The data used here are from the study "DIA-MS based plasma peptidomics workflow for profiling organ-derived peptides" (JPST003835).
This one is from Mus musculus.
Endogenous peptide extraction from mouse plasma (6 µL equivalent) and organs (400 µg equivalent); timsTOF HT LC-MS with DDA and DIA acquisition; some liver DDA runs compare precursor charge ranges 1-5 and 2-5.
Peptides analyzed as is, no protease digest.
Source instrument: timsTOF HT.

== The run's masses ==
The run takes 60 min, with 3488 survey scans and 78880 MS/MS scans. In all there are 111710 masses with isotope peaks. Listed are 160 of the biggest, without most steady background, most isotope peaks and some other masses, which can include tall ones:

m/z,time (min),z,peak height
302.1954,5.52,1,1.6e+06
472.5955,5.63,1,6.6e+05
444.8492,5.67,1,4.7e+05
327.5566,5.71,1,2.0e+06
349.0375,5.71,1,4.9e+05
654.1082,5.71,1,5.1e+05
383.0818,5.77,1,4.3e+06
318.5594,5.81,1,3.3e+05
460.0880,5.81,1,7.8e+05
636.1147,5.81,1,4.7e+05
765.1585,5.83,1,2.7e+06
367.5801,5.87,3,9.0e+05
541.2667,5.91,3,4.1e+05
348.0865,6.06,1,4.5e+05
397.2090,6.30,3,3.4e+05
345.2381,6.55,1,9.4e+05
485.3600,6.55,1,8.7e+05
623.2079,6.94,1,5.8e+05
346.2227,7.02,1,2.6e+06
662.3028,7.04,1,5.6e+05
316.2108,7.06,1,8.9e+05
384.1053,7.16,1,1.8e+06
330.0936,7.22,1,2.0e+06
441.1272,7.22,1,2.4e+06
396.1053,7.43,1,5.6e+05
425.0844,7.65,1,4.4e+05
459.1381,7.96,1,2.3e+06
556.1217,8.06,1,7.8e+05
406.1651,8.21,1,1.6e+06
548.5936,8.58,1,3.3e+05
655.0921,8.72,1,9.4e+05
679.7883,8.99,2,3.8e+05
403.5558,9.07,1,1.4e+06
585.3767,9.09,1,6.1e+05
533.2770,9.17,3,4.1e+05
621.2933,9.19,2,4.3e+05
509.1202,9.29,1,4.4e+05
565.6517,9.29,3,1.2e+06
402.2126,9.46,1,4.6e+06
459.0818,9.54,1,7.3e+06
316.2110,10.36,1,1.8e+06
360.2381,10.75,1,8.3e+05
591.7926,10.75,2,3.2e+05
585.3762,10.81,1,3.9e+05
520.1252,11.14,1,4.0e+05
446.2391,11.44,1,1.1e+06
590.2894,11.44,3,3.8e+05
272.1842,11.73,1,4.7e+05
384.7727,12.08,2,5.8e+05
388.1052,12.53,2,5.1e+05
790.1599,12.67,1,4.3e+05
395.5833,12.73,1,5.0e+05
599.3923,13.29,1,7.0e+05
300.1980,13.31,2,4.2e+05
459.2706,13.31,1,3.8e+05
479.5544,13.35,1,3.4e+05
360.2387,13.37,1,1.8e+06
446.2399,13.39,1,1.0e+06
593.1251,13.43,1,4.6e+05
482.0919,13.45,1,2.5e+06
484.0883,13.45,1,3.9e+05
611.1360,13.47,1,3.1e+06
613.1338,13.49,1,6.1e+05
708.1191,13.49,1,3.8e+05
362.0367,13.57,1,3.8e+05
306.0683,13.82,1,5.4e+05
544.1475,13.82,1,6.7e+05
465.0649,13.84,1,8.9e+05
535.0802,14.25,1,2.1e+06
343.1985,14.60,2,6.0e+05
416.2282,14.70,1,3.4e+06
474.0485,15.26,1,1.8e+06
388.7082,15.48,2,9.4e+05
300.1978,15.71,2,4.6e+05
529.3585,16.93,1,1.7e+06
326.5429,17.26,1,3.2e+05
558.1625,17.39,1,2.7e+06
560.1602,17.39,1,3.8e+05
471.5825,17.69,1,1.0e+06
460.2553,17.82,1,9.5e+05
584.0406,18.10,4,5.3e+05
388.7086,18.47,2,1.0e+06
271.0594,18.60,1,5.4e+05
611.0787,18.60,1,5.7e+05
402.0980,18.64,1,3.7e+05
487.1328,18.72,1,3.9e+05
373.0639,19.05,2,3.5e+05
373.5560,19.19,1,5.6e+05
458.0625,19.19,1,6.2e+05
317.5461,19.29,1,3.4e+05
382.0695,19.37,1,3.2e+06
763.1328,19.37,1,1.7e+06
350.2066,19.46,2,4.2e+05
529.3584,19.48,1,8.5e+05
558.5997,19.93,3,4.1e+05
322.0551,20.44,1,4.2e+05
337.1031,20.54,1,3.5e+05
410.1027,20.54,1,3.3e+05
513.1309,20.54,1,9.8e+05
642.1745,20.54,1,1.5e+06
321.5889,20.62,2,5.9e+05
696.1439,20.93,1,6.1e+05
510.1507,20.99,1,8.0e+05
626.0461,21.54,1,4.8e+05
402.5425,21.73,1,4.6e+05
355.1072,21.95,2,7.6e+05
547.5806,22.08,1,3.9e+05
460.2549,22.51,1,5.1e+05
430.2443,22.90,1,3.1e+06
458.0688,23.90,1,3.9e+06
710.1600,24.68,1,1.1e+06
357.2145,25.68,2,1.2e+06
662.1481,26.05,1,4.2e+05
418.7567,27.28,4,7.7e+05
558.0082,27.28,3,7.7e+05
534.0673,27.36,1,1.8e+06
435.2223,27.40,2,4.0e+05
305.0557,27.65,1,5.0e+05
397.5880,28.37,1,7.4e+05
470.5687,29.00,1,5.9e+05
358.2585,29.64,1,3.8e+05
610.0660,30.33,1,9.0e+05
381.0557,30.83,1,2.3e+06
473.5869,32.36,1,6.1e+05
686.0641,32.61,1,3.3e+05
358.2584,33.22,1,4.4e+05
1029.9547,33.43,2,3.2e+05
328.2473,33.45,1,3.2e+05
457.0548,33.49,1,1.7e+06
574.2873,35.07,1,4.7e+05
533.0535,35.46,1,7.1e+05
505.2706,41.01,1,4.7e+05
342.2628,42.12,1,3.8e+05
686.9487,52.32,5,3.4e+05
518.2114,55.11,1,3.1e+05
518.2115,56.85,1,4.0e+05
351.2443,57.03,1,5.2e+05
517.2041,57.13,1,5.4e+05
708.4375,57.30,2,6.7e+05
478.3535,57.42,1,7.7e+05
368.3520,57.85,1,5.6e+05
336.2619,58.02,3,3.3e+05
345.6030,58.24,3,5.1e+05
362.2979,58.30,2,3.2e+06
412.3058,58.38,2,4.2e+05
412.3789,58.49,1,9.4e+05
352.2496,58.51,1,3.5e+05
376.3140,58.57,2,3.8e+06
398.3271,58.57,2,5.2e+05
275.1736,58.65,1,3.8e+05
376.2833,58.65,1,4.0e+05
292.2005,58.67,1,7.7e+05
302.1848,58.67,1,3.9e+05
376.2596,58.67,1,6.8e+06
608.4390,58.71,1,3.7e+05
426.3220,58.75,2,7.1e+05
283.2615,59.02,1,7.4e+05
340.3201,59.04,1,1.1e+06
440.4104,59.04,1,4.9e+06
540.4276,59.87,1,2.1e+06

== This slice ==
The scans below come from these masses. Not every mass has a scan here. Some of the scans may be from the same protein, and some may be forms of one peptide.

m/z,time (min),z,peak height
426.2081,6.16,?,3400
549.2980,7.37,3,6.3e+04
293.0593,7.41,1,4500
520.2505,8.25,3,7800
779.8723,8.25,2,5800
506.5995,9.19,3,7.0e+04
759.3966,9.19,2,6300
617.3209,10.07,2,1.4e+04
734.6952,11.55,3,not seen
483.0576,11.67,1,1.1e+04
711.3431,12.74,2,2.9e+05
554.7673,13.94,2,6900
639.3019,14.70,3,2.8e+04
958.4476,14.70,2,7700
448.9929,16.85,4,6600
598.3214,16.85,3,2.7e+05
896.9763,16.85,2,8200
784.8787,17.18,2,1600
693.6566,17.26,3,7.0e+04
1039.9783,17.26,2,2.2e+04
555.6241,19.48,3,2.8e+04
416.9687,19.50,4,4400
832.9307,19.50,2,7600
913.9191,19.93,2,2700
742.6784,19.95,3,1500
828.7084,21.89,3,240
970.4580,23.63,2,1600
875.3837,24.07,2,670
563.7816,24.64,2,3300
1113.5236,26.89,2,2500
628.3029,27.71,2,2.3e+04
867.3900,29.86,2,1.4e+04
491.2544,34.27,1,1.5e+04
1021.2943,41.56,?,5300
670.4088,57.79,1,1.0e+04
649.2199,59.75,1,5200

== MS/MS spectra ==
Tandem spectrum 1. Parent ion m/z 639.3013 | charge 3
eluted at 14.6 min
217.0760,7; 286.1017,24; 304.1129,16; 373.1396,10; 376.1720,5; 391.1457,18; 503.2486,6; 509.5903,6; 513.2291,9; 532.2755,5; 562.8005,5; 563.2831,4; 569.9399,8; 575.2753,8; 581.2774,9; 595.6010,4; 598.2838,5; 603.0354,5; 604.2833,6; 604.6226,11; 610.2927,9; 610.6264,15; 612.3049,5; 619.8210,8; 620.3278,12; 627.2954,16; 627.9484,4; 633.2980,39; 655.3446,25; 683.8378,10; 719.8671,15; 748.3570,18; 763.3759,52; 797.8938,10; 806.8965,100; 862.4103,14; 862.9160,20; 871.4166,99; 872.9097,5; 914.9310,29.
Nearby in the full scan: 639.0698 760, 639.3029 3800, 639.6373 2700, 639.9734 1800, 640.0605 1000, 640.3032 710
Proposed peptide: SSESSEANSPKSIVHEEV
Match probability: 0.99
Competing matches: n/a
Marked peaks:
| m/z | ion |
|---|---|
| 376.1720 | y3 |
| 513.2291 | y4 |
| 612.3049 | y5 |
| 562.8005 | y10^2 |
| 619.8210 | y11^2 |
| 655.3446 | y12^2 |
| 719.8671 | y13^2 |
| 763.3759 | y14^2 |
| 806.8965 | y15^2 |
| 871.4166 | y16^2 |
| 581.2774 | y16^3 |
| 914.9310 | y17^2 |
| 610.2927 | y17^3 |
| 304.1129 | b3 |
| 391.1457 | b4 |
| 797.8938 | y15-H2O^2 |
| 862.4103 | y16-H2O^2 |
| 286.1017 | b3-H2O |
| 373.1396 | b4-H2O |
| 633.2980 | parent-H2O^3 |
| 610.6264 | y17^3 13C |
| 620.3278 | y11^2 13C |
| 862.9160 | y16-H2O^2 13C |

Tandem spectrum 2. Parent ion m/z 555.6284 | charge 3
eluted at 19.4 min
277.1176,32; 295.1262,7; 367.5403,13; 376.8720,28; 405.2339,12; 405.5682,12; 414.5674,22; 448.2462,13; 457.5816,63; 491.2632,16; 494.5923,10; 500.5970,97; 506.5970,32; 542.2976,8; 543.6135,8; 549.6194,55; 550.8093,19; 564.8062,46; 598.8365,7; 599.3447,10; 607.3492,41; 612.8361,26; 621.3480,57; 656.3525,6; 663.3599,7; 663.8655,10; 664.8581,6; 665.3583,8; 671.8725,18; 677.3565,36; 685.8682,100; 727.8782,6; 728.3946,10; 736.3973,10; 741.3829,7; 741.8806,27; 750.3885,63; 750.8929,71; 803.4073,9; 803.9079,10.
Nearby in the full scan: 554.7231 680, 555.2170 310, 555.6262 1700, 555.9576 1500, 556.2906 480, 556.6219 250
Proposed peptide: RPRERFSQAIEEF
Match probability: 0.90
Competing matches: n/a
Marked peaks:
| m/z | ion |
|---|---|
| 295.1262 | y2 |
| 564.8062 | b9^2 |
| 621.3480 | b10^2 |
| 685.8682 | b11^2 |
| 750.3885 | b12^2 |
| 277.1176 | y2-H2O |
| 612.8361 | b10-NH3^2 |
| 677.3565 | b11-NH3^2 |
| 741.3829 | b12-H2O^2 |
| 741.8806 | b12-NH3^2 |
| 549.6194 | parent-H2O^3 |
| 750.8929 | b12^2 13C |

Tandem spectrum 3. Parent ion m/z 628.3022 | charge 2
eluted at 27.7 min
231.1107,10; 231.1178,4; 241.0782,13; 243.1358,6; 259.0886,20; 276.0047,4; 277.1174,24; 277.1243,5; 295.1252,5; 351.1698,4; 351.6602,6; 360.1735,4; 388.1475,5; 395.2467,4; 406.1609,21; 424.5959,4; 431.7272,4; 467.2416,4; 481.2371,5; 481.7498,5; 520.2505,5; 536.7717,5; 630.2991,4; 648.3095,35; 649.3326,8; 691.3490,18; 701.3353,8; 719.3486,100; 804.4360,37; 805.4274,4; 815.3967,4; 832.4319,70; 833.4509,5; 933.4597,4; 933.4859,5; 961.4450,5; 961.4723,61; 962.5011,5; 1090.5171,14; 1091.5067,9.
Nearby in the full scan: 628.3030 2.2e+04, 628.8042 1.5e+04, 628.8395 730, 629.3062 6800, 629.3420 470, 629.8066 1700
Relative to scan 2, the neutral mass is about 409.27 Da lighter. Shared peaks include scan 2's y2. Moved by the same mass, divided by the ion's charge: that scan's b9^2 to 360.1735 (b6^2 here), b11^2 to 481.2371 (b8^2 here).
Proposed peptide: ERFSQAIEEF
Match probability: 0.99
Competing matches: n/a
Marked peaks:
| m/z | ion |
|---|---|
| 295.1252 | y2 |
| 520.2505 | b4 |
| 648.3095 | b5 |
| 719.3486 | b6 |
| 360.1735 | b6^2 |
| 832.4319 | b7 |
| 961.4723 | b8 |
| 481.2371 | b8^2 |
| 1090.5171 | b9 |
| 277.1174 | y2-H2O |
| 406.1609 | y3-H2O |
| 630.2991 | b5-H2O |
| 701.3353 | b6-H2O |
| 351.1698 | b6-H2O^2 |
| 351.6602 | b6-NH3^2 |
| 815.3967 | b7-NH3 |
| 691.3490 | a6 |
| 804.4360 | a7 |
| 243.1358 | int IE |

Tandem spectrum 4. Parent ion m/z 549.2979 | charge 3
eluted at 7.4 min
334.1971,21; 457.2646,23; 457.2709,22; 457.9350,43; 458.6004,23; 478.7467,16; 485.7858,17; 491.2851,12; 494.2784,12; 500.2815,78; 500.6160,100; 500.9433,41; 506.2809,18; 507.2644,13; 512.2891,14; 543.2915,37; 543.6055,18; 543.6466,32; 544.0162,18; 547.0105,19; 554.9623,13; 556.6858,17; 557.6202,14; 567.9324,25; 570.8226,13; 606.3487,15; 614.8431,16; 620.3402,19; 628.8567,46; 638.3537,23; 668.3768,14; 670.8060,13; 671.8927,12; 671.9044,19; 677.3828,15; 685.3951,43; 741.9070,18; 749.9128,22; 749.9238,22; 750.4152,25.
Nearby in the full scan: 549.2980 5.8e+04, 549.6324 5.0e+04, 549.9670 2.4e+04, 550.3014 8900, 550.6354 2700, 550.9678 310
Proposed peptide: KRPRERFSQAIEE
Match probability: 0.65
Competing matches: n/a
Marked peaks:
| m/z | ion |
|---|---|
| 334.1971 | b5^2 |
| 485.7858 | b7^2 |
| 628.8567 | b10^2 |
| 685.3951 | b11^2 |
| 749.9128 | b12^2 |
| 620.3402 | b10-NH3^2 |
| 543.2915 | parent-H2O^3 |
| 750.4152 | b12^2 13C |

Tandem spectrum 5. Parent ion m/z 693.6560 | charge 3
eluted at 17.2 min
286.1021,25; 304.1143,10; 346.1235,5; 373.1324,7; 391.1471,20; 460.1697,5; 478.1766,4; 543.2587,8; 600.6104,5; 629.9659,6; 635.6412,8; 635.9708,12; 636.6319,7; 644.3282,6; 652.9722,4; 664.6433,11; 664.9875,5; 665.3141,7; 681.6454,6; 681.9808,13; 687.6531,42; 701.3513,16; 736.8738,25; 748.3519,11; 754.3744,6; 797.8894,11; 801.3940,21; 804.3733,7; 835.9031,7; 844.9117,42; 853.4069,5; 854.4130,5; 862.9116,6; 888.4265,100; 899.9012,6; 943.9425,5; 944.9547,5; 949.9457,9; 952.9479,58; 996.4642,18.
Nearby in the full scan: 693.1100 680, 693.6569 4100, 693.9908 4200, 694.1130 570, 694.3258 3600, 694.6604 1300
Against scan 1, the neutral mass is about 163.06 Da heavier. The peaks in common include that scan's b3 and b4. Moved by the same mass, divided by the ion's charge: scan 1's y10^2 to 644.3282 (y11^2 here), y11^2 to 701.3513 (y12^2 here), y12^2 to 736.8738 (y13^2 here), y13^2 to 801.3940 (y14^2 here), y14^2 to 844.9117 (y15^2 here).
Proposed peptide: SSESSEANSPKSIVHEEVY
Match probability: 0.99
Competing matches: n/a
Marked peaks:
| m/z | ion |
|---|---|
| 644.3282 | y11^2 |
| 701.3513 | y12^2 |
| 736.8738 | y13^2 |
| 801.3940 | y14^2 |
| 844.9117 | y15^2 |
| 888.4265 | y16^2 |
| 952.9479 | y17^2 |
| 996.4642 | y18^2 |
| 664.6433 | y18^3 |
| 304.1143 | b3 |
| 391.1471 | b4 |
| 478.1766 | b5 |
| 899.9012 | b17^2 |
| 835.9031 | y15-H2O^2 |
| 943.9425 | y17-H2O^2 |
| 286.1021 | b3-H2O |
| 373.1324 | b4-H2O |
| 460.1697 | b5-H2O |
| 687.6531 | parent-H2O^3 |

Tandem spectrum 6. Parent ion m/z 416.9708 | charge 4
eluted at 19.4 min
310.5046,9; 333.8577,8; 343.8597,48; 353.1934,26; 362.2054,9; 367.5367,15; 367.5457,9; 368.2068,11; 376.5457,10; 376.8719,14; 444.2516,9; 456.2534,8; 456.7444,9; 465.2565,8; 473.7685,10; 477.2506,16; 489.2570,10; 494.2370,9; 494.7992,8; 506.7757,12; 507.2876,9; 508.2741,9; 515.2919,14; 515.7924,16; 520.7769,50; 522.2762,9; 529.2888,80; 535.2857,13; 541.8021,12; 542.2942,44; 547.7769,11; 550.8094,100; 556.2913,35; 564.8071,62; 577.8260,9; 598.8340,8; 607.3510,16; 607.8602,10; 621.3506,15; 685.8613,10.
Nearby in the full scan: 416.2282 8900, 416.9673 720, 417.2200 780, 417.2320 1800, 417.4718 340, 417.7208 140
Same neutral mass as scan 2, in a different charge state and at about the same time. Recurring here: that scan's b9^2, b10^2 and b11^2.
Proposed peptide: RPRERFSQAIEEF
Match probability: 0.85
Competing matches: n/a
Marked peaks:
| m/z | ion |
|---|---|
| 465.2565 | b7^2 |
| 310.5046 | b7^3 |
| 529.2888 | b8^2 |
| 353.1934 | b8^3 |
| 564.8071 | b9^2 |
| 376.8719 | b9^3 |
| 621.3506 | b10^2 |
| 685.8613 | b11^2 |
| 522.2762 | b4-NH3 |
| 456.2534 | b7-H2O^2 |
| 456.7444 | b7-NH3^2 |
| 520.7769 | b8-NH3^2 |
| 556.2913 | b9-NH3^2 |

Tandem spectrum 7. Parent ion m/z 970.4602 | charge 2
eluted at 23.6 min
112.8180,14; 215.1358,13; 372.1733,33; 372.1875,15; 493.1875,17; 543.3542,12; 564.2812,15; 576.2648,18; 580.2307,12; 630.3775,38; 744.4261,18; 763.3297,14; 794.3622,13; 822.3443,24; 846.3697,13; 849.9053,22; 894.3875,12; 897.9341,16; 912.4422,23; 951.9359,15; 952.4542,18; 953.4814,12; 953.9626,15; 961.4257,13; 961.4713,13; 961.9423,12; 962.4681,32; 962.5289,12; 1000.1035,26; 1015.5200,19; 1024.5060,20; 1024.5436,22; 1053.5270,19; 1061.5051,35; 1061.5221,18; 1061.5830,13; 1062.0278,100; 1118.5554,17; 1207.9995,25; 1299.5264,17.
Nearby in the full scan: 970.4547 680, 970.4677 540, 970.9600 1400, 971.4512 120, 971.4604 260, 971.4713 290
Proposed peptide: IEEFSSESSEANSPKSIV
Match probability: 0.90
Competing matches: n/a
Marked peaks:
| m/z | ion |
|---|---|
| 543.3542 | y5 |
| 630.3775 | y6 |
| 744.4261 | y7 |
| 1118.5554 | y11 |
| 372.1733 | b3 |
| 822.3443 | b7 |
| 846.3697 | b16-H2O^2 |
| 215.1358 | a2 |
| 961.9423 | parent-NH3^2 |
| 493.1875 | int EEFS |

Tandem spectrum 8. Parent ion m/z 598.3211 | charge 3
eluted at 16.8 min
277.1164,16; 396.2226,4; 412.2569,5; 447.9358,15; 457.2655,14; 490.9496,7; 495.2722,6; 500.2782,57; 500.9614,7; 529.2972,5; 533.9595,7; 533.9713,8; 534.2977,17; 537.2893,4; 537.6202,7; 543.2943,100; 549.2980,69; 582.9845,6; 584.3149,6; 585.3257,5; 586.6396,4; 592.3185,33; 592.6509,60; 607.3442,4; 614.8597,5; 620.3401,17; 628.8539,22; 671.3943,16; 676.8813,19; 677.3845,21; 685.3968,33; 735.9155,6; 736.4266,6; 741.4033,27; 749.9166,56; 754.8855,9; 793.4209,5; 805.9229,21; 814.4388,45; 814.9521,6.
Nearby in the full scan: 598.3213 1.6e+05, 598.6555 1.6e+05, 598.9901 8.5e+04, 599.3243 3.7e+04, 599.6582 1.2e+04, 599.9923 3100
Relative to scan 2, this peptide measures about 128.08 Da heavier. Shifted by that mass, divided by the ion's charge: scan 2's b9^2 to 628.8539 (b10^2 here), b10^2 to 685.3968 (b11^2 here), b11^2 to 749.9166 (b12^2 here), b12^2 to 814.4388 (b13^2 here).
Proposed peptide: KRPRERFSQAIEEF
Match probability: 0.99
Competing matches: n/a
Marked peaks:
| m/z | ion |
|---|---|
| 754.8855 | y12^2 |
| 412.2569 | b6^2 |
| 628.8539 | b10^2 |
| 685.3968 | b11^2 |
| 749.9166 | b12^2 |
| 814.4388 | b13^2 |
| 277.1164 | y2-H2O |
| 620.3401 | b10-NH3^2 |
| 676.8813 | b11-NH3^2 |
| 741.4033 | b12-NH3^2 |
| 805.9229 | b13-NH3^2 |
| 592.3185 | parent-H2O^3 |
| 592.6509 | parent-NH3^3 |
| 677.3845 | b11-NH3^2 13C |

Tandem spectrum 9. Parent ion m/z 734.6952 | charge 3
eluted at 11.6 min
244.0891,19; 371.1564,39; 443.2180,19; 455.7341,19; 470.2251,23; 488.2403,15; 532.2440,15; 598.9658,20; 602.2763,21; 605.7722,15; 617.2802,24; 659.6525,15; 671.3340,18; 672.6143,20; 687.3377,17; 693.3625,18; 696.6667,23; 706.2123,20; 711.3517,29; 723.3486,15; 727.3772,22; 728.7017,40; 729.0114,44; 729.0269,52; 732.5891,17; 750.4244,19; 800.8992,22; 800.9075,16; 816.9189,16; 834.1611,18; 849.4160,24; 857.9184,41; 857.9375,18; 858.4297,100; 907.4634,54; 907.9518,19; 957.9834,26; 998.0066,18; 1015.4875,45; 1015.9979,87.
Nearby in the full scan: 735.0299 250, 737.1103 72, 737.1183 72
Proposed peptide: ATDTVNFTNKAEGSEKKQAY
Match probability: 0.90
Competing matches: n/a
Marked peaks:
| m/z | ion |
|---|---|
| 455.7341 | y8^2 |
| 727.3772 | y13^2 |
| 800.8992 | y14^2 |
| 857.9184 | y15^2 |
| 907.4634 | y16^2 |
| 957.9834 | y17^2 |
| 1015.4875 | y18^2 |
| 488.2403 | b5 |
| 602.2763 | b6 |
| 849.4160 | y15-NH3^2 |
| 371.1564 | b4-H2O |
| 470.2251 | b5-H2O |
| 728.7017 | parent-H2O^3 |
| 729.0114 | parent-NH3^3 |
| 1015.9979 | y18^2 13C |

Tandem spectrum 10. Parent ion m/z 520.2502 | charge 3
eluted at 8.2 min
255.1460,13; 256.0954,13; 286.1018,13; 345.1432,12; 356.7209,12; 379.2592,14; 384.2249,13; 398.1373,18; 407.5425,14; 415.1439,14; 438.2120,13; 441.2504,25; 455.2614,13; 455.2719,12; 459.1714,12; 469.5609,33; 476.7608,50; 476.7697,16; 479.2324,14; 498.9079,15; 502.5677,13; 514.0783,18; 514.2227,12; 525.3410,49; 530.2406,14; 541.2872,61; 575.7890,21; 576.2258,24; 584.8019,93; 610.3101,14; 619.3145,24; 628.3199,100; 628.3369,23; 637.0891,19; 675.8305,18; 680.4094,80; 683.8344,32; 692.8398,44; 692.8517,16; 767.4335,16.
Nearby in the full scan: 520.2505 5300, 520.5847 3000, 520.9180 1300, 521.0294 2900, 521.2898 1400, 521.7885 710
Compared with scan 1, this peptide measures about 357.15 Da lighter. Moved by the same mass, divided by the ion's charge: that scan's y5 to 255.1460 (y2 here), y10^2 to 384.2249 (y7^2 here), y11^2 to 441.2504 (y8^2 here), y12^2 to 476.7608 (y9^2 here), y13^2 to 541.2872 (y10^2 here).
Proposed peptide: SSESSEANSPKSIVH
Match probability: 0.99
Competing matches: n/a
Marked peaks:
| m/z | ion |
|---|---|
| 255.1460 | y2 |
| 455.2614 | y4 |
| 680.4094 | y6 |
| 767.4335 | y7 |
| 384.2249 | y7^2 |
| 441.2504 | y8^2 |
| 476.7608 | y9^2 |
| 541.2872 | y10^2 |
| 584.8019 | y11^2 |
| 628.3199 | y12^2 |
| 692.8398 | y13^2 |
| 619.3145 | y12-H2O^2 |
| 683.8344 | y13-H2O^2 |
| 286.1018 | b3-H2O |
| 525.3410 | int PKSIV |

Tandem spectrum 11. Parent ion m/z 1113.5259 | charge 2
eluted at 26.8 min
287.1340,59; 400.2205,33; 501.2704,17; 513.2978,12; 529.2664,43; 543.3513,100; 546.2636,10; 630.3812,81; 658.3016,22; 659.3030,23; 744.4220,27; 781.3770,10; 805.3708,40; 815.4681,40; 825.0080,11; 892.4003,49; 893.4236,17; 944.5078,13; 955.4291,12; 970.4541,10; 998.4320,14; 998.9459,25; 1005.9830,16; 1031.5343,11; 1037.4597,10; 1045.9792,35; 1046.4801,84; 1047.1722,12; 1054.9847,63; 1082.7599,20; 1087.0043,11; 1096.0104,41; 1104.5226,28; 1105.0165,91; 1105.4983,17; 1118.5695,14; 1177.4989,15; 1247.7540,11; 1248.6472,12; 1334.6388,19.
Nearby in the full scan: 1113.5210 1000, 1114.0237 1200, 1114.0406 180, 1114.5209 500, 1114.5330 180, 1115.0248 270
Against scan 7, this peptide measures about 286.13 Da heavier. Recurring here: scan 7's y5, y6, y7 and y11. Shifted by that mass: scan 7's b3 to 658.3016 (b6 here).
Proposed peptide: SQAIEEFSSESSEANSPKSIV
Match probability: 0.99
Competing matches: n/a
Marked peaks:
| m/z | ion |
|---|---|
| 543.3513 | y5 |
| 630.3812 | y6 |
| 744.4220 | y7 |
| 815.4681 | y8 |
| 944.5078 | y9 |
| 1031.5343 | y10 |
| 1118.5695 | y11 |
| 1334.6388 | y13 |
| 970.4541 | y18^2 |
| 1005.9830 | y19^2 |
| 287.1340 | b3 |
| 400.2205 | b4 |
| 529.2664 | b5 |
| 658.3016 | b6 |
| 805.3708 | b7 |
| 892.4003 | b8 |
| 998.4320 | b19^2 |
| 1054.9847 | b20^2 |
| 659.3030 | y13-NH3^2 |
| 1177.4989 | b11-H2O |
| 1045.9792 | b20-H2O^2 |
| 1046.4801 | b20-NH3^2 |
| 1104.5226 | parent-H2O^2 |
| 1105.0165 | parent-NH3^2 |

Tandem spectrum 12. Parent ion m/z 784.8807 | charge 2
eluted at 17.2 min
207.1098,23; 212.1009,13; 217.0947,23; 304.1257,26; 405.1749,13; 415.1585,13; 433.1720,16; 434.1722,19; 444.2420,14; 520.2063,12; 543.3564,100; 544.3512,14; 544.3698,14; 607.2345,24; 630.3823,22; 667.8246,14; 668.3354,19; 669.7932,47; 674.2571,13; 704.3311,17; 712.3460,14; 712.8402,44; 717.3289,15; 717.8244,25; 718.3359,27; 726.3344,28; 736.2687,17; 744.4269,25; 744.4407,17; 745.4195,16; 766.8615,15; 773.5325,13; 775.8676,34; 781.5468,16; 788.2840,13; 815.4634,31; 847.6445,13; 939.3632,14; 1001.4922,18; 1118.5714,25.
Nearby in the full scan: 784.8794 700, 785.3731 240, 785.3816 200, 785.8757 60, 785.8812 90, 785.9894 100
Compared with scan 7, this peptide measures about 371.16 Da lighter. Shared peaks include that scan's y5, y6, y7 and y11.
Proposed peptide: FSSESSEANSPKSIV
Match probability: 0.99
Competing matches: n/a
Marked peaks:
| m/z | ion |
|---|---|
| 543.3564 | y5 |
| 630.3823 | y6 |
| 744.4269 | y7 |
| 815.4634 | y8 |
| 1118.5714 | y11 |
| 667.8246 | y13^2 |
| 939.3632 | b9 |
| 669.7932 | b13^2 |
| 726.3344 | b14^2 |
| 217.0947 | b2-H2O |
| 304.1257 | b3-H2O |
| 433.1720 | b4-H2O |
| 520.2063 | b5-H2O |
| 607.2345 | b6-H2O |
| 736.2687 | b7-H2O |
| 717.3289 | b14-H2O^2 |
| 717.8244 | b14-NH3^2 |
| 207.1098 | a2 |
| 775.8676 | parent-H2O^2 |

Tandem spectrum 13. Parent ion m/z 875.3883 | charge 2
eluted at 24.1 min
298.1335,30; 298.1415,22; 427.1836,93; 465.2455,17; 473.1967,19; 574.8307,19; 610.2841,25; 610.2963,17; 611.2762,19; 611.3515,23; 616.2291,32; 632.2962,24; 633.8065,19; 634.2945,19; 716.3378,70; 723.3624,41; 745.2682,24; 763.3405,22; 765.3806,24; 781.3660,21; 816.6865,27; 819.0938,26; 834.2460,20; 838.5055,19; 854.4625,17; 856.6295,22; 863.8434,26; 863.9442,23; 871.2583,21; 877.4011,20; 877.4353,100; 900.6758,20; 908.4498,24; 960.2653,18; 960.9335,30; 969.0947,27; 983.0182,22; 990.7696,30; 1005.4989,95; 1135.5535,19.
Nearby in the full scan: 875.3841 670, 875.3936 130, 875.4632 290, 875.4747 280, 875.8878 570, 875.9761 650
Proposed peptide: [+42.0106]-M[+15.9949]EPAEEPGQISKDNF
Match probability: 0.99
Competing matches: n/a
Marked peaks:
| m/z | ion |
|---|---|
| 610.2841 | y5 |
| 723.3624 | y6 |
| 908.4498 | y8 |
| 1005.4989 | y9 |
| 632.2962 | y11^2 |
| 716.3378 | y13^2 |
| 616.2291 | b5 |
| 745.2682 | b6 |
| 298.1415 | int EPA |
| 427.1836 | int EPAE |
| 611.3515 | int PGQISK |

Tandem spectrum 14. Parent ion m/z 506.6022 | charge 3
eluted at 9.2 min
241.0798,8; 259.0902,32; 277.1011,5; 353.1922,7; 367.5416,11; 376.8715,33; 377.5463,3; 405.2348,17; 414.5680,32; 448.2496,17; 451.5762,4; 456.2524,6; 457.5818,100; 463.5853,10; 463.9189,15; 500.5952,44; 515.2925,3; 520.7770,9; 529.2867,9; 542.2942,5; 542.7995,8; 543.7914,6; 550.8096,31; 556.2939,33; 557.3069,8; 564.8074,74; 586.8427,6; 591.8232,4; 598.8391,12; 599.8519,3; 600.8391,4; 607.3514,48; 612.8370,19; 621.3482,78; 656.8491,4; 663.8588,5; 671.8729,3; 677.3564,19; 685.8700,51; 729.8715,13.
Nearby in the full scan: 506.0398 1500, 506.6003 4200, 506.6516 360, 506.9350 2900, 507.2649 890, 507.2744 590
Compared with scan 6, this peptide measures about 147.07 Da lighter. Shared peaks include scan 6's b8^2, b9^2, b10^2 and b11^2.
Proposed peptide: RPRERFSQAIEE
Match probability: 0.85
Competing matches: n/a
Marked peaks:
| m/z | ion |
|---|---|
| 277.1011 | y2 |
| 529.2867 | b8^2 |
| 564.8074 | b9^2 |
| 621.3482 | b10^2 |
| 685.8700 | b11^2 |
| 259.0902 | y2-H2O |
| 456.2524 | b7-H2O^2 |
| 520.7770 | b8-NH3^2 |
| 556.2939 | b9-NH3^2 |
| 612.8370 | b10-NH3^2 |
| 677.3564 | b11-NH3^2 |
| 500.5952 | parent-H2O^3 |

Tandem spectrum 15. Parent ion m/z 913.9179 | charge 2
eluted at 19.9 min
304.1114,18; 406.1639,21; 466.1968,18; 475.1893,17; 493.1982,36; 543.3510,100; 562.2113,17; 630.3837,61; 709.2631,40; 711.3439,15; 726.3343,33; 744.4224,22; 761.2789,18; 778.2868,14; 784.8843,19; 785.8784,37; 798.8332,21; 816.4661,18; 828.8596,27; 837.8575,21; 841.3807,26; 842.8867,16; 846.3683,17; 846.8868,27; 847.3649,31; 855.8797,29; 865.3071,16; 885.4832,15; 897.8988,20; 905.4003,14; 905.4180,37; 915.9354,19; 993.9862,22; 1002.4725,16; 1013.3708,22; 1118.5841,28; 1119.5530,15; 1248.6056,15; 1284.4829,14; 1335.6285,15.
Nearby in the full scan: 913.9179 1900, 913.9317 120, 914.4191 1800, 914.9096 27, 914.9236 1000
Relative to scan 7, the neutral mass is about 113.08 Da lighter. The peaks in common include scan 7's y5, y6 and y7. Moved by the same mass: that scan's b7 to 709.2631 (b6 here).
Proposed peptide: EEFSSESSEANSPKSIV
Match probability: 0.99
Competing matches: n/a
Marked peaks:
| m/z | ion |
|---|---|
| 543.3510 | y5 |
| 630.3837 | y6 |
| 744.4224 | y7 |
| 1118.5841 | y11 |
| 711.3439 | y14^2 |
| 784.8843 | y15^2 |
| 406.1639 | b3 |
| 493.1982 | b4 |
| 709.2631 | b6 |
| 1284.4829 | b12 |
| 798.8332 | b15^2 |
| 475.1893 | b4-H2O |
| 562.2113 | b5-H2O |
| 778.2868 | b7-H2O |
| 865.3071 | b8-H2O |
| 846.3683 | b16-H2O^2 |
| 905.4003 | parent-NH3^2 |

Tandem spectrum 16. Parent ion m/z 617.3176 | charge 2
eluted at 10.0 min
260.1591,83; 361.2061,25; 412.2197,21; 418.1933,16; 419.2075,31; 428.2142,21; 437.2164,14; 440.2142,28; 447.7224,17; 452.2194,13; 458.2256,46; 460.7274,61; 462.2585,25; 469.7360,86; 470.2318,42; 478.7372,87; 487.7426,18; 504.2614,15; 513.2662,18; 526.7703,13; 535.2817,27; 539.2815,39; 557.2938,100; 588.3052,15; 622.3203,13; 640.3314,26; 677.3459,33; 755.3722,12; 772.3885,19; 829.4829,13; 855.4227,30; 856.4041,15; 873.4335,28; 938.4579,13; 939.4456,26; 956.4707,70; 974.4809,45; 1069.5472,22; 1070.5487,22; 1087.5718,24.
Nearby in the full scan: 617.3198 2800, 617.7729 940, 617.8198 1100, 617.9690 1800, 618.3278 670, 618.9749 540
Proposed peptide: EEKAVTNTTLQ
Match probability: 0.99
Competing matches: n/a
Marked peaks:
| m/z | ion |
|---|---|
| 260.1591 | y2 |
| 361.2061 | y3 |
| 462.2585 | y4 |
| 677.3459 | y6 |
| 458.2256 | b4 |
| 557.2938 | b5 |
| 772.3885 | b7 |
| 873.4335 | b8 |
| 437.2164 | b8^2 |
| 974.4809 | b9 |
| 487.7426 | b9^2 |
| 1087.5718 | b10 |
| 440.2142 | b4-H2O |
| 539.2815 | b5-H2O |
| 640.3314 | b6-H2O |
| 855.4227 | b8-H2O |
| 856.4041 | b8-NH3 |
| 428.2142 | b8-H2O^2 |
| 956.4707 | b9-H2O |
| 478.7372 | b9-H2O^2 |
| 1069.5472 | b10-H2O |
| 1070.5487 | b10-NH3 |
| 535.2817 | b10-H2O^2 |
| 418.1933 | int TNTT |

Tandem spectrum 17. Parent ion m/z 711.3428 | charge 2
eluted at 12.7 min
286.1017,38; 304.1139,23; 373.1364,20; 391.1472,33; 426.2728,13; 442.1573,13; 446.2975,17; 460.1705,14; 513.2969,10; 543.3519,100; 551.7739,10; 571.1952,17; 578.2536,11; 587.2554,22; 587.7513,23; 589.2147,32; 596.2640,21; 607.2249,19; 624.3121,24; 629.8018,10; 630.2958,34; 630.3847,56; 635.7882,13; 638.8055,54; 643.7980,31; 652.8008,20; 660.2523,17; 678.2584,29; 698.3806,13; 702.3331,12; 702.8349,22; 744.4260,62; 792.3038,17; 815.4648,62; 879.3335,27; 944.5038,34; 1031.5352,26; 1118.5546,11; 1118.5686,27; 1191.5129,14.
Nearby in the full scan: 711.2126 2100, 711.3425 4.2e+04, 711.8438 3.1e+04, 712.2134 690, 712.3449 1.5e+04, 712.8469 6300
Relative to scan 10, the neutral mass is about 137.06 Da lighter. Shifted by that mass, divided by the ion's charge: that scan's y6 to 543.3519 (y5 here), y7 to 630.3847 (y6 here), y13^2 to 624.3121 (y12^2 here).
Proposed peptide: SSESSEANSPKSIV
Match probability: 0.99
Competing matches: n/a
Marked peaks:
| m/z | ion |
|---|---|
| 446.2975 | y4 |
| 543.3519 | y5 |
| 630.3847 | y6 |
| 744.4260 | y7 |
| 815.4648 | y8 |
| 944.5038 | y9 |
| 1031.5352 | y10 |
| 1118.5686 | y11 |
| 624.3121 | y12^2 |
| 304.1139 | b3 |
| 391.1472 | b4 |
| 607.2249 | b6 |
| 678.2584 | b7 |
| 792.3038 | b8 |
| 879.3335 | b9 |
| 1191.5129 | b12 |
| 596.2640 | b12^2 |
| 652.8008 | b13^2 |
| 286.1017 | b3-H2O |
| 373.1364 | b4-H2O |
| 460.1705 | b5-H2O |
| 589.2147 | b6-H2O |
| 660.2523 | b7-H2O |
| 587.2554 | b12-H2O^2 |
| 587.7513 | b12-NH3^2 |
| 643.7980 | b13-H2O^2 |
| 702.3331 | parent-H2O^2 |
| 702.8349 | parent-NH3^2 |
| 426.2728 | int PKSI |

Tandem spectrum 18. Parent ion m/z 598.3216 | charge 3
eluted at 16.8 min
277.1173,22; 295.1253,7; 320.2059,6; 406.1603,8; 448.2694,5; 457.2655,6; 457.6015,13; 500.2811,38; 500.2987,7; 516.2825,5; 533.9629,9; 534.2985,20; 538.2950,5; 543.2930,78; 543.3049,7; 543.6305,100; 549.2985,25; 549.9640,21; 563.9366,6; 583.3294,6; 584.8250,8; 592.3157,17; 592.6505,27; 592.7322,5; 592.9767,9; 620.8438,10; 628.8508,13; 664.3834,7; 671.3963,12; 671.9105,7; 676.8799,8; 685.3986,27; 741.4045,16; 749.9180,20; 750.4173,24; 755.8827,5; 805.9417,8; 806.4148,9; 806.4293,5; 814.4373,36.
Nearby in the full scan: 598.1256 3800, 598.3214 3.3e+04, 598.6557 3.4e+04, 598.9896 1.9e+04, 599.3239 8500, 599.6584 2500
The same precursor as scan 8 and at about the same time. Shared peaks include that scan's b10^2, b11^2, b12^2 and b13^2.
Proposed peptide: KRPRERFSQAIEEF
Match probability: 0.90
Competing matches: n/a
Marked peaks:
| m/z | ion |
|---|---|
| 295.1253 | y2 |
| 628.8508 | b10^2 |
| 685.3986 | b11^2 |
| 749.9180 | b12^2 |
| 814.4373 | b13^2 |
| 277.1173 | y2-H2O |
| 406.1603 | y3-H2O |
| 584.8250 | b9-NH3^2 |
| 676.8799 | b11-NH3^2 |
| 741.4045 | b12-NH3^2 |
| 592.3157 | parent-H2O^3 |
| 592.6505 | parent-NH3^3 |
| 750.4173 | b12^2 13C |

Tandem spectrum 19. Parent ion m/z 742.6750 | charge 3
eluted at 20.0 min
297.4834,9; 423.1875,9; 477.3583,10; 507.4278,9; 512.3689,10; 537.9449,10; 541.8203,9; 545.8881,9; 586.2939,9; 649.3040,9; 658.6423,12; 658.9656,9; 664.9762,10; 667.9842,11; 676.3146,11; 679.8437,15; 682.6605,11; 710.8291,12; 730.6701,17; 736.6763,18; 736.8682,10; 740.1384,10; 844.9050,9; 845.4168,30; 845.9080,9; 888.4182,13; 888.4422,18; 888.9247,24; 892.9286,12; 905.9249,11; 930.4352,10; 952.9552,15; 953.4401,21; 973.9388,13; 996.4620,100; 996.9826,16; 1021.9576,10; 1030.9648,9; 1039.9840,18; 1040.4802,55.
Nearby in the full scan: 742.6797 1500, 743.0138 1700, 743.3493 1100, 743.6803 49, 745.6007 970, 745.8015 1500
Relative to scan 5, this peptide measures about 147.06 Da heavier. Recurring here: scan 5's y13^2, y15^2, y16^2, y17^2 and y18^2.
Proposed peptide: FSSESSEANSPKSIVHEEVY
Match probability: 0.90
Competing matches: n/a
Marked peaks:
| m/z | ion |
|---|---|
| 888.4422 | y7 |
| 736.8682 | y13^2 |
| 844.9050 | y15^2 |
| 888.4182 | y16^2 |
| 952.9552 | y17^2 |
| 996.4620 | y18^2 |
| 1039.9840 | y19^2 |
| 1030.9648 | y19-H2O^2 |
| 736.6763 | parent-H2O^3 |
| 888.9247 | y16^2 13C |

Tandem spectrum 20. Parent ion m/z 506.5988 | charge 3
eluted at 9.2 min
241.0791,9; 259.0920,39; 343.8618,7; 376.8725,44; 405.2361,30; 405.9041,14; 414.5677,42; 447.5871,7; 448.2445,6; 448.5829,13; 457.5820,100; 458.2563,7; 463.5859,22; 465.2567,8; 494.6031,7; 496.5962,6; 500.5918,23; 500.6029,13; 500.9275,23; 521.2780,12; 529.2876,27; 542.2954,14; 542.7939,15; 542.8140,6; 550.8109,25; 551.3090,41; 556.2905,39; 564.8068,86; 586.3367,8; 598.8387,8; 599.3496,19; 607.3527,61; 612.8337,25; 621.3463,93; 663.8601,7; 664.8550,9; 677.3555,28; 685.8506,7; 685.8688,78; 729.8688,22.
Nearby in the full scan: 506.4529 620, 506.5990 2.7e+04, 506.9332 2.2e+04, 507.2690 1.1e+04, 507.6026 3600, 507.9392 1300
Same precursor as scan 14 and at about the same time. The peaks in common include that scan's b8^2, b9^2, b10^2 and b11^2.
Proposed peptide: RPRERFSQAIEE
Match probability: 0.90
Competing matches: n/a
Marked peaks:
| m/z | ion |
|---|---|
| 465.2567 | b7^2 |
| 529.2876 | b8^2 |
| 564.8068 | b9^2 |
| 621.3463 | b10^2 |
| 685.8688 | b11^2 |
| 259.0920 | y2-H2O |
| 556.2905 | b9-NH3^2 |
| 612.8337 | b10-NH3^2 |
| 677.3555 | b11-NH3^2 |
| 500.5918 | parent-H2O^3 |
| 500.9275 | parent-NH3^3 |

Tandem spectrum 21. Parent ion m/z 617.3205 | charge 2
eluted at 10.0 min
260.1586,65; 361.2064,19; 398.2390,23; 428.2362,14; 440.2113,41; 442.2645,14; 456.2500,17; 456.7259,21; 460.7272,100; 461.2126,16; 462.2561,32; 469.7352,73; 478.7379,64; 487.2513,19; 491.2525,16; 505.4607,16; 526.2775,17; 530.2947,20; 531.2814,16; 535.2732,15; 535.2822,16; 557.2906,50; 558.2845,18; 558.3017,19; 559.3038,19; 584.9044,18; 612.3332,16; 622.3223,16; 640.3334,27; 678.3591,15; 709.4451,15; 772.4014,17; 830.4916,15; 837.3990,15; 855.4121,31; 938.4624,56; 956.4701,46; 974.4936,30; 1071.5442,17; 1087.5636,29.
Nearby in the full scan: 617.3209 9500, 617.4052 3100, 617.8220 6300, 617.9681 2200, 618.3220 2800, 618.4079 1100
Same precursor as scan 16 and at about the same time. Shared peaks include that scan's b5, b9, b10, y2, y3 and y4.
Proposed peptide: EEKAVTNTTLQ
Match probability: 0.99
Competing matches: n/a
Marked peaks:
| m/z | ion |
|---|---|
| 260.1586 | y2 |
| 361.2064 | y3 |
| 462.2561 | y4 |
| 557.2906 | b5 |
| 974.4936 | b9 |
| 1087.5636 | b10 |
| 558.2845 | y5-H2O |
| 440.2113 | b4-H2O |
| 640.3334 | b6-H2O |
| 855.4121 | b8-H2O |
| 956.4701 | b9-H2O |
| 478.7379 | b9-H2O^2 |
| 535.2822 | b10-H2O^2 |

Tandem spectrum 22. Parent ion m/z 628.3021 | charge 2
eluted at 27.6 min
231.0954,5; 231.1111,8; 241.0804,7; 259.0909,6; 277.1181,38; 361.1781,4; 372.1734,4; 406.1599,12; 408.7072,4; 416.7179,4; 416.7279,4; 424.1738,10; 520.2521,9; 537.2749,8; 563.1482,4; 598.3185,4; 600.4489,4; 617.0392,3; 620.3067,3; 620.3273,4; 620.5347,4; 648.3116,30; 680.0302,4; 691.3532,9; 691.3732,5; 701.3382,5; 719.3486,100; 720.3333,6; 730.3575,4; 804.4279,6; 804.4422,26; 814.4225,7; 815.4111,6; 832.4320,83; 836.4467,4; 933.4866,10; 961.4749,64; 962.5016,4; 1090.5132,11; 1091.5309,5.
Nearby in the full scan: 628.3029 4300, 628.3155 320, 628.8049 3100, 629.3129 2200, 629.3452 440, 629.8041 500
Same precursor as scan 3 and at about the same time. Recurring here: scan 3's b4, b5, b6, b7, b8 and b9.
Proposed peptide: ERFSQAIEEF
Match probability: 0.99
Competing matches: n/a
Marked peaks:
| m/z | ion |
|---|---|
| 424.1738 | y3 |
| 520.2521 | b4 |
| 648.3116 | b5 |
| 719.3486 | b6 |
| 832.4320 | b7 |
| 416.7179 | b7^2 |
| 961.4749 | b8 |
| 1090.5132 | b9 |
| 277.1181 | y2-H2O |
| 406.1599 | y3-H2O |
| 701.3382 | b6-H2O |
| 814.4225 | b7-H2O |
| 815.4111 | b7-NH3 |
| 691.3532 | a6 |
| 804.4422 | a7 |
| 241.0804 | int EE-H2O |
| 259.0909 | int EE |

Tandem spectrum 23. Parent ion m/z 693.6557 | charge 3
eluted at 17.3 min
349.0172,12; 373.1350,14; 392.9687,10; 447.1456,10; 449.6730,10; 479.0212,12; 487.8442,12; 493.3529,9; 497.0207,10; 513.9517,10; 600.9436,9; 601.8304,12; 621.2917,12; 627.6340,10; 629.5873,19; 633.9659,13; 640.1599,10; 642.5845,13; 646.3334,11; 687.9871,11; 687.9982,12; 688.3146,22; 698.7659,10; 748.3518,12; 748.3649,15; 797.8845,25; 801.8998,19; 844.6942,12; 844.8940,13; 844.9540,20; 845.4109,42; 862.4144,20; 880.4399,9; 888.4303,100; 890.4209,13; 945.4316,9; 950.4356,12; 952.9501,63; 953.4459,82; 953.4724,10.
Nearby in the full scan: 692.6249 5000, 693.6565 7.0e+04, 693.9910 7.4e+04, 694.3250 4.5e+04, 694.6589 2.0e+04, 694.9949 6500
Relative to scan 19, the neutral mass is about 147.06 Da lighter. The peaks in common include scan 19's y7, y15^2 and y17^2.
Proposed peptide: SSESSEANSPKSIVHEEVY
Match probability: 0.60
Competing matches: n/a
Marked peaks:
| m/z | ion |
|---|---|
| 888.4303 | y7 |
| 844.8940 | y15^2 |
| 952.9501 | y17^2 |
| 373.1350 | b4-H2O |
| 687.9871 | parent-NH3^3 |
| 953.4459 | y17^2 13C |

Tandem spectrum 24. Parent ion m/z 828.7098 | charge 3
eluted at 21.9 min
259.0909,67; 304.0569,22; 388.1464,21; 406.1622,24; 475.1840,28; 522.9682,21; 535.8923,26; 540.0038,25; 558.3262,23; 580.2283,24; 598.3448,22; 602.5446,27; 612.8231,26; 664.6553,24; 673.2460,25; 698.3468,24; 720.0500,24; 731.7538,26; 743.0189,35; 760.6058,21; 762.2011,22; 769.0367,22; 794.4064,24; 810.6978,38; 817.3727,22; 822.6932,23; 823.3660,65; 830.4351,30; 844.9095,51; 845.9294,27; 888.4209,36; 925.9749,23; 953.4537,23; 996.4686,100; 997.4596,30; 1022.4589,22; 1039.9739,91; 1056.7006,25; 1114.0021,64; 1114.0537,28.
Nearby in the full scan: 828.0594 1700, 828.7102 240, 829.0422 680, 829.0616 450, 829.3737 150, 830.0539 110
Compared with scan 19, the neutral mass is about 258.10 Da heavier. Recurring here: that scan's y15^2, y16^2, y18^2 and y19^2.
Proposed peptide: EEFSSESSEANSPKSIVHEEVY
Match probability: 0.90
Competing matches: n/a
Marked peaks:
| m/z | ion |
|---|---|
| 844.9095 | y15^2 |
| 888.4209 | y16^2 |
| 996.4686 | y18^2 |
| 1039.9739 | y19^2 |
| 259.0909 | b2 |
| 406.1622 | b3 |
| 580.2283 | b5 |
| 388.1464 | b3-H2O |
| 475.1840 | b4-H2O |
| 822.6932 | parent-H2O^3 |

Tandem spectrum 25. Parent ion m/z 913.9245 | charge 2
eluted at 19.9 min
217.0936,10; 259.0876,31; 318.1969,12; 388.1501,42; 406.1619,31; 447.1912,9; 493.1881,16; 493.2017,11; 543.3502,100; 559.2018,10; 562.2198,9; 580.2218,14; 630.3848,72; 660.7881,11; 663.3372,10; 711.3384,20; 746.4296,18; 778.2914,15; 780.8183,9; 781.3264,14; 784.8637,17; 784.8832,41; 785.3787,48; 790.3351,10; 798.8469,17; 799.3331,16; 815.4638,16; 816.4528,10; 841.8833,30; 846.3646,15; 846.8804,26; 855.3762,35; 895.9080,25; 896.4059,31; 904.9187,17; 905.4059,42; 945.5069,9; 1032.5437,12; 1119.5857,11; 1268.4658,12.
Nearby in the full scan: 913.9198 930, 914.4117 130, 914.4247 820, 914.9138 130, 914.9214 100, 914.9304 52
Same precursor as scan 15 and at about the same time. Recurring here: that scan's b3, b4, b15^2, y5, y6, y14^2 and y15^2.
Proposed peptide: EEFSSESSEANSPKSIV
Match probability: 0.99
Competing matches: n/a
Marked peaks:
| m/z | ion |
|---|---|
| 318.1969 | y3 |
| 543.3502 | y5 |
| 630.3848 | y6 |
| 815.4638 | y8 |
| 711.3384 | y14^2 |
| 784.8832 | y15^2 |
| 259.0876 | b2 |
| 406.1619 | b3 |
| 493.1881 | b4 |
| 580.2218 | b5 |
| 798.8469 | b15^2 |
| 855.3762 | b16^2 |
| 388.1501 | b3-H2O |
| 562.2198 | b5-H2O |
| 778.2914 | b7-H2O |
| 790.3351 | b15-NH3^2 |
| 846.3646 | b16-H2O^2 |
| 846.8804 | b16-NH3^2 |
| 904.9187 | parent-H2O^2 |
| 905.4059 | parent-NH3^2 |
| 785.3787 | y15^2 13C |

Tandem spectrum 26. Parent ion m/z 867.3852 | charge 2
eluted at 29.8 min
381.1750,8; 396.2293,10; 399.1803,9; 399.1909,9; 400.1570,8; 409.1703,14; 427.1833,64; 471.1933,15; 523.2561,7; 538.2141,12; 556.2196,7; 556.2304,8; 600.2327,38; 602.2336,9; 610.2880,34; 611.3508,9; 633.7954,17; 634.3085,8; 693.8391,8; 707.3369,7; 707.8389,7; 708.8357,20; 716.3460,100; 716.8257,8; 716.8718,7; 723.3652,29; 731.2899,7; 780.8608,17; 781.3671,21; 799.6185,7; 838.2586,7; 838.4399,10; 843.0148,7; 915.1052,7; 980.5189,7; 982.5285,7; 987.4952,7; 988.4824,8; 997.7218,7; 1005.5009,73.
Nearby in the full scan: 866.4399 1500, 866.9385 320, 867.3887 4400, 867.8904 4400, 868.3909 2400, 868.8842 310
Compared with scan 13, the neutral mass is about 16.01 Da lighter. Shared peaks include that scan's y5, y6, y9 and y13^2. Shifted by that mass: scan 13's b5 to 600.2327.
Proposed peptide: [+42.0106]-MEPAEEPGQISKDNF
Match probability: 0.99
Competing matches: n/a
Marked peaks:
| m/z | ion |
|---|---|
| 523.2561 | y4 |
| 610.2880 | y5 |
| 723.3652 | y6 |
| 1005.5009 | y9 |
| 716.3460 | y13^2 |
| 780.8608 | y14^2 |
| 400.1570 | b3 |
| 471.1933 | b4 |
| 600.2327 | b5 |
| 987.4952 | y9-H2O |
| 988.4824 | y9-NH3 |
| 707.3369 | y13-H2O^2 |
| 707.8389 | y13-NH3^2 |
| 396.2293 | int PGQI |
| 427.1833 | int EPAE |
| 611.3508 | int PGQISK |
| 781.3671 | y14^2 13C |

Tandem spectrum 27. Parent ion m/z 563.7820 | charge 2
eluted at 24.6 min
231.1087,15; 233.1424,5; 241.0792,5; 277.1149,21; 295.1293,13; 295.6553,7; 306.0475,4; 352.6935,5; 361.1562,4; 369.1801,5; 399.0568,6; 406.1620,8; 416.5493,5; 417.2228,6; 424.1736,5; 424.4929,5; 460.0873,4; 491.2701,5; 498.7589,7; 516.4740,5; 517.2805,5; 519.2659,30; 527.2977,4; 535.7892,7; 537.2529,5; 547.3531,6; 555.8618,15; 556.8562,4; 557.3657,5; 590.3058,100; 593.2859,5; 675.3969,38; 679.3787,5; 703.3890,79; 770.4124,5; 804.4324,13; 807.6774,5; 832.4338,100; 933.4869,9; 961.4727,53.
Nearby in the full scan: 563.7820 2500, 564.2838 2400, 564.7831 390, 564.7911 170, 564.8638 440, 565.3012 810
Against scan 22, this peptide measures about 129.04 Da lighter. The peaks in common include scan 22's y3. Moved by the same mass: that scan's b5 to 519.2659 (b4 here), b6 to 590.3058 (b5 here), b7 to 703.3890 (b6 here), b8 to 832.4338 (b7 here), b9 to 961.4727 (b8 here).
Proposed peptide: RFSQAIEEF
Match probability: 0.99
Competing matches: n/a
Marked peaks:
| m/z | ion |
|---|---|
| 295.1293 | y2 |
| 424.1736 | y3 |
| 537.2529 | y4 |
| 519.2659 | b4 |
| 590.3058 | b5 |
| 295.6553 | b5^2 |
| 703.3890 | b6 |
| 832.4338 | b7 |
| 961.4727 | b8 |
| 277.1149 | y2-H2O |
| 406.1620 | y3-H2O |
| 491.2701 | a4 |
| 675.3969 | a6 |
| 804.4324 | a7 |

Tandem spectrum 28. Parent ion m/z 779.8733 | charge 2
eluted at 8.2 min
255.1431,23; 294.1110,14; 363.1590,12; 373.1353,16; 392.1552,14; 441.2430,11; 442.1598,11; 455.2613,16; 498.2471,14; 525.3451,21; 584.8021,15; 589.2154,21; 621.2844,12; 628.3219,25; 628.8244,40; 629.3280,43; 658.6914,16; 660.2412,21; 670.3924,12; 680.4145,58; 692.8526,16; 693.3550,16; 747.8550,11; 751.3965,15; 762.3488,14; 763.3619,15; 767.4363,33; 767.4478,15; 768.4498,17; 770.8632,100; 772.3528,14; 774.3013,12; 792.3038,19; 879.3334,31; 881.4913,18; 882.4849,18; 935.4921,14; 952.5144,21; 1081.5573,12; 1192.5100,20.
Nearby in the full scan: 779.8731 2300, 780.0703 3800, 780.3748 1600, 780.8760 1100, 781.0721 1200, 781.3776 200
Same neutral mass as scan 10, at another charge and at about the same time. The peaks in common include that scan's y2, y4, y6, y7, y8^2, y11^2, y12^2 and y13^2.
Proposed peptide: SSESSEANSPKSIVH
Match probability: 0.99
Competing matches: n/a
Marked peaks:
| m/z | ion |
|---|---|
| 255.1431 | y2 |
| 455.2613 | y4 |
| 680.4145 | y6 |
| 767.4363 | y7 |
| 881.4913 | y8 |
| 441.2430 | y8^2 |
| 952.5144 | y9 |
| 1081.5573 | y10 |
| 584.8021 | y11^2 |
| 628.3219 | y12^2 |
| 692.8526 | y13^2 |
| 792.3038 | b8 |
| 879.3334 | b9 |
| 935.4921 | y9-NH3 |
| 373.1353 | b4-H2O |
| 589.2154 | b6-H2O |
| 660.2412 | b7-H2O |
| 774.3013 | b8-H2O |
| 770.8632 | parent-H2O^2 |
| 693.3550 | y13^2 13C |

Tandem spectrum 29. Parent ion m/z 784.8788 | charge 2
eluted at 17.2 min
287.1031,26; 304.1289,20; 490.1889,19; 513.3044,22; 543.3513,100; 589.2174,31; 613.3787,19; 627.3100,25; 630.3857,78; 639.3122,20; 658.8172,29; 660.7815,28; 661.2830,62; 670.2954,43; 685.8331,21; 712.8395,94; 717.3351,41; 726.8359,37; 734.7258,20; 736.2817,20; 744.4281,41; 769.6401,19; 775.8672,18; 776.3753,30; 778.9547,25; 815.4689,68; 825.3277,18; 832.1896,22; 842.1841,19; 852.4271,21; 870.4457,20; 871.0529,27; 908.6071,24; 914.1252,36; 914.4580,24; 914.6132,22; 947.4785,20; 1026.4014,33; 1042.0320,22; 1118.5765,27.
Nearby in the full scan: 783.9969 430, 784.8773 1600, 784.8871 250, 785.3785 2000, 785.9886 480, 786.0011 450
Same precursor as scan 12 and at about the same time. Recurring here: scan 12's y5, y6, y7, y8 and y11.
Proposed peptide: FSSESSEANSPKSIV
Match probability: 0.90
Competing matches: n/a
Marked peaks:
| m/z | ion |
|---|---|
| 543.3513 | y5 |
| 630.3857 | y6 |
| 744.4281 | y7 |
| 815.4689 | y8 |
| 1118.5765 | y11 |
| 825.3277 | b8 |
| 1026.4014 | b10 |
| 658.8172 | y13-H2O^2 |
| 304.1289 | b3-H2O |
| 736.2817 | b7-H2O |
| 660.7815 | b13-H2O^2 |
| 661.2830 | b13-NH3^2 |
| 717.3351 | b14-H2O^2 |
| 775.8672 | parent-H2O^2 |
| 776.3753 | parent-NH3^2 |

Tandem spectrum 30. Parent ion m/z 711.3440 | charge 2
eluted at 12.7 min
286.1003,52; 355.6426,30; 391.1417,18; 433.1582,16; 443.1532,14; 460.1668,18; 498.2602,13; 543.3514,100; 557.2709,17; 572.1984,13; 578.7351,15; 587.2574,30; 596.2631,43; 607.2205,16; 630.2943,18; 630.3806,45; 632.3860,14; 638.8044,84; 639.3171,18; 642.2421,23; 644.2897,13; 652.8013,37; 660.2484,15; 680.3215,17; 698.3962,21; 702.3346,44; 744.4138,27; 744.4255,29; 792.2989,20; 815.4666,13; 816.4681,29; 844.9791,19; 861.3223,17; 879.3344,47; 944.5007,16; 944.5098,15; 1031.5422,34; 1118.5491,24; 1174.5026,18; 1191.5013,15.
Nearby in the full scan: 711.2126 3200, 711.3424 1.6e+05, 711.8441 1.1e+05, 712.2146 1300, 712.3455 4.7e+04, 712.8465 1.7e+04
Same precursor as scan 17 and at about the same time. Recurring here: that scan's b13^2, y5, y6, y7, y8, y9, y10 and y11.
Proposed peptide: SSESSEANSPKSIV
Match probability: 0.99
Competing matches: n/a
Marked peaks:
| m/z | ion |
|---|---|
| 543.3514 | y5 |
| 630.3806 | y6 |
| 744.4255 | y7 |
| 815.4666 | y8 |
| 944.5007 | y9 |
| 1031.5422 | y10 |
| 1118.5491 | y11 |
| 391.1417 | b4 |
| 607.2205 | b6 |
| 792.2989 | b8 |
| 879.3344 | b9 |
| 1191.5013 | b12 |
| 596.2631 | b12^2 |
| 652.8013 | b13^2 |
| 286.1003 | b3-H2O |
| 460.1668 | b5-H2O |
| 660.2484 | b7-H2O |
| 861.3223 | b9-H2O |
| 1174.5026 | b12-NH3 |
| 587.2574 | b12-H2O^2 |
| 644.2897 | b13-NH3^2 |
| 702.3346 | parent-H2O^2 |
| 433.1582 | int ESSE |

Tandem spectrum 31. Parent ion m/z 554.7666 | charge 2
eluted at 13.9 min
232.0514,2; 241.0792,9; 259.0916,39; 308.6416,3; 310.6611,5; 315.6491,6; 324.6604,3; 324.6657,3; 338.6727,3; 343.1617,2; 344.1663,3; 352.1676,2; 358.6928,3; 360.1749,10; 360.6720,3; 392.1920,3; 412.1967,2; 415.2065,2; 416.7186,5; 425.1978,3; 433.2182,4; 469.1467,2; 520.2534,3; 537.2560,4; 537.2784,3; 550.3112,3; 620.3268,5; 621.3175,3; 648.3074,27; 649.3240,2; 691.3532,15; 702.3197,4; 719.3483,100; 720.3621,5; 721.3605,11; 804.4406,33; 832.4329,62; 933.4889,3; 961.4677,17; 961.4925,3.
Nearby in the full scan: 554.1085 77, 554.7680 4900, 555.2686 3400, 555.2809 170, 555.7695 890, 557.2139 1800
Relative to scan 22, the neutral mass is about 147.07 Da lighter. The peaks in common include that scan's b4, b5, b6, b7, b7^2 and b8.
Proposed peptide: ERFSQAIEE
Match probability: 0.99
Competing matches: n/a
Marked peaks:
| m/z | ion |
|---|---|
| 433.2182 | b3 |
| 520.2534 | b4 |
| 648.3074 | b5 |
| 324.6604 | b5^2 |
| 719.3483 | b6 |
| 360.1749 | b6^2 |
| 832.4329 | b7 |
| 416.7186 | b7^2 |
| 961.4677 | b8 |
| 259.0916 | y2-H2O |
| 415.2065 | b3-H2O |
| 315.6491 | b5-H2O^2 |
| 702.3197 | b6-NH3 |
| 691.3532 | a6 |
| 804.4406 | a7 |

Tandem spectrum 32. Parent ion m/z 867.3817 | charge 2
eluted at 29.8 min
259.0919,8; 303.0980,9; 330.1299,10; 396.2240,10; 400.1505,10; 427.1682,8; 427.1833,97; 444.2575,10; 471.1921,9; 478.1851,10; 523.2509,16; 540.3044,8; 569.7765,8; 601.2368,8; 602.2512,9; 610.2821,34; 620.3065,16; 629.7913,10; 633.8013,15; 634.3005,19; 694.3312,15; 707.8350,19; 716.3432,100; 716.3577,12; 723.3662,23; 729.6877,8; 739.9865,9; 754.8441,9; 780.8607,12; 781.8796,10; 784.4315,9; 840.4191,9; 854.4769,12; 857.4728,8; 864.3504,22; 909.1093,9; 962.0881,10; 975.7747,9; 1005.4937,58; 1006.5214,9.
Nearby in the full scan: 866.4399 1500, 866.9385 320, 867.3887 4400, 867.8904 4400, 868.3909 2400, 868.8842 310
Same precursor as scan 26 and at about the same time. Shared peaks include scan 26's b3, b4, y4, y5, y6, y9, y13^2 and y14^2.
Proposed peptide: [+42.0106]-MEPAEEPGQISKDNF
Match probability: 0.90
Competing matches: n/a
Marked peaks:
| m/z | ion |
|---|---|
| 523.2509 | y4 |
| 610.2821 | y5 |
| 723.3662 | y6 |
| 1005.4937 | y9 |
| 716.3432 | y13^2 |
| 780.8607 | y14^2 |
| 303.0980 | b2 |
| 400.1505 | b3 |
| 471.1921 | b4 |
| 707.8350 | y13-NH3^2 |
| 259.0919 | int EE |
| 330.1299 | int AEE |
| 396.2240 | int PGQI |
| 427.1833 | int EPAE |

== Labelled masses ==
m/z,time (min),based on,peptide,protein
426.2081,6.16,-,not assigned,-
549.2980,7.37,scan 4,KRPRERFSQAIEE (uncertain),"Svs6, if the peptide is right"
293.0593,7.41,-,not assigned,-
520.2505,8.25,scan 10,SSESSEANSPKSIVH,Svs6
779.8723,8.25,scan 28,SSESSEANSPKSIVH,Svs6
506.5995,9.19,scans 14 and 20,RPRERFSQAIEE,Svs6
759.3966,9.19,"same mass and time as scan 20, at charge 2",RPRERFSQAIEE,Svs6
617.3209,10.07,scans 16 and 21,EEKAVTNTTLQ,Ppp1r3a
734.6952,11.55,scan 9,ATDTVNFTNKAEGSEKKQAY,Ppp1r3a
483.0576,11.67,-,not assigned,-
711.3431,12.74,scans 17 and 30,SSESSEANSPKSIV,Svs6
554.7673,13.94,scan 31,ERFSQAIEE,Svs6
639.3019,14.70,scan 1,SSESSEANSPKSIVHEEV,Svs6
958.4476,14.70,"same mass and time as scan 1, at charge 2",SSESSEANSPKSIVHEEV,Svs6
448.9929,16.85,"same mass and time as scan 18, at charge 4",KRPRERFSQAIEEF,Svs6
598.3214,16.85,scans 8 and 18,KRPRERFSQAIEEF,Svs6
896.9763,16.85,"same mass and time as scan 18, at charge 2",KRPRERFSQAIEEF,Svs6
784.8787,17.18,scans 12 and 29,FSSESSEANSPKSIV,Svs6
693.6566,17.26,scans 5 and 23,SSESSEANSPKSIVHEEVY,Svs6
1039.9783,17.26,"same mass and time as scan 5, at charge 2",SSESSEANSPKSIVHEEVY,Svs6
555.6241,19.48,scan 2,RPRERFSQAIEEF,Svs6
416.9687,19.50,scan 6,RPRERFSQAIEEF,Svs6
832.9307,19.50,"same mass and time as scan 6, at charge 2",RPRERFSQAIEEF,Svs6
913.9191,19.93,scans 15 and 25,EEFSSESSEANSPKSIV,Svs6
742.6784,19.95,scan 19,FSSESSEANSPKSIVHEEVY,Svs6
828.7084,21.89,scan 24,EEFSSESSEANSPKSIVHEEVY,Svs6
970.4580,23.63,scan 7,IEEFSSESSEANSPKSIV,Svs6
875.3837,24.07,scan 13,[+42.0106]-M[+15.9949]EPAEEPGQISKDNF,Ppp1r3a
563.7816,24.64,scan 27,RFSQAIEEF,Svs6
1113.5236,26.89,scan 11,SQAIEEFSSESSEANSPKSIV,Svs6
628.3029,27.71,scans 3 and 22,ERFSQAIEEF,Svs6
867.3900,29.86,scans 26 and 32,[+42.0106]-MEPAEEPGQISKDNF,Ppp1r3a
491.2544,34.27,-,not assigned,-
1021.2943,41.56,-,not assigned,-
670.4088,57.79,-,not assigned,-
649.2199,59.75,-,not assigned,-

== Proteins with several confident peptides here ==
- Scans 1, 2, 3, 5, 6, 7, 8, 10, 11, 12, 14, 15, 17, 18, 19, 20, 22, 24, 25, 27, 28, 29, 30 and 31: 16 peptides of Seminal vesicle secretory protein 6 (Svs6, Q64356). These scans cover residues 22-54 of its 99 residues. Scans 4 and 23 may belong here too.
- Scans 9, 13, 16, 21, 26 and 32: 3 peptides of Protein phosphatase 1 regulatory subunit 3A (Ppp1r3a, Q99MR9). These scans cover residues 1-15, 340-359 and 906-916 of its 1089 residues.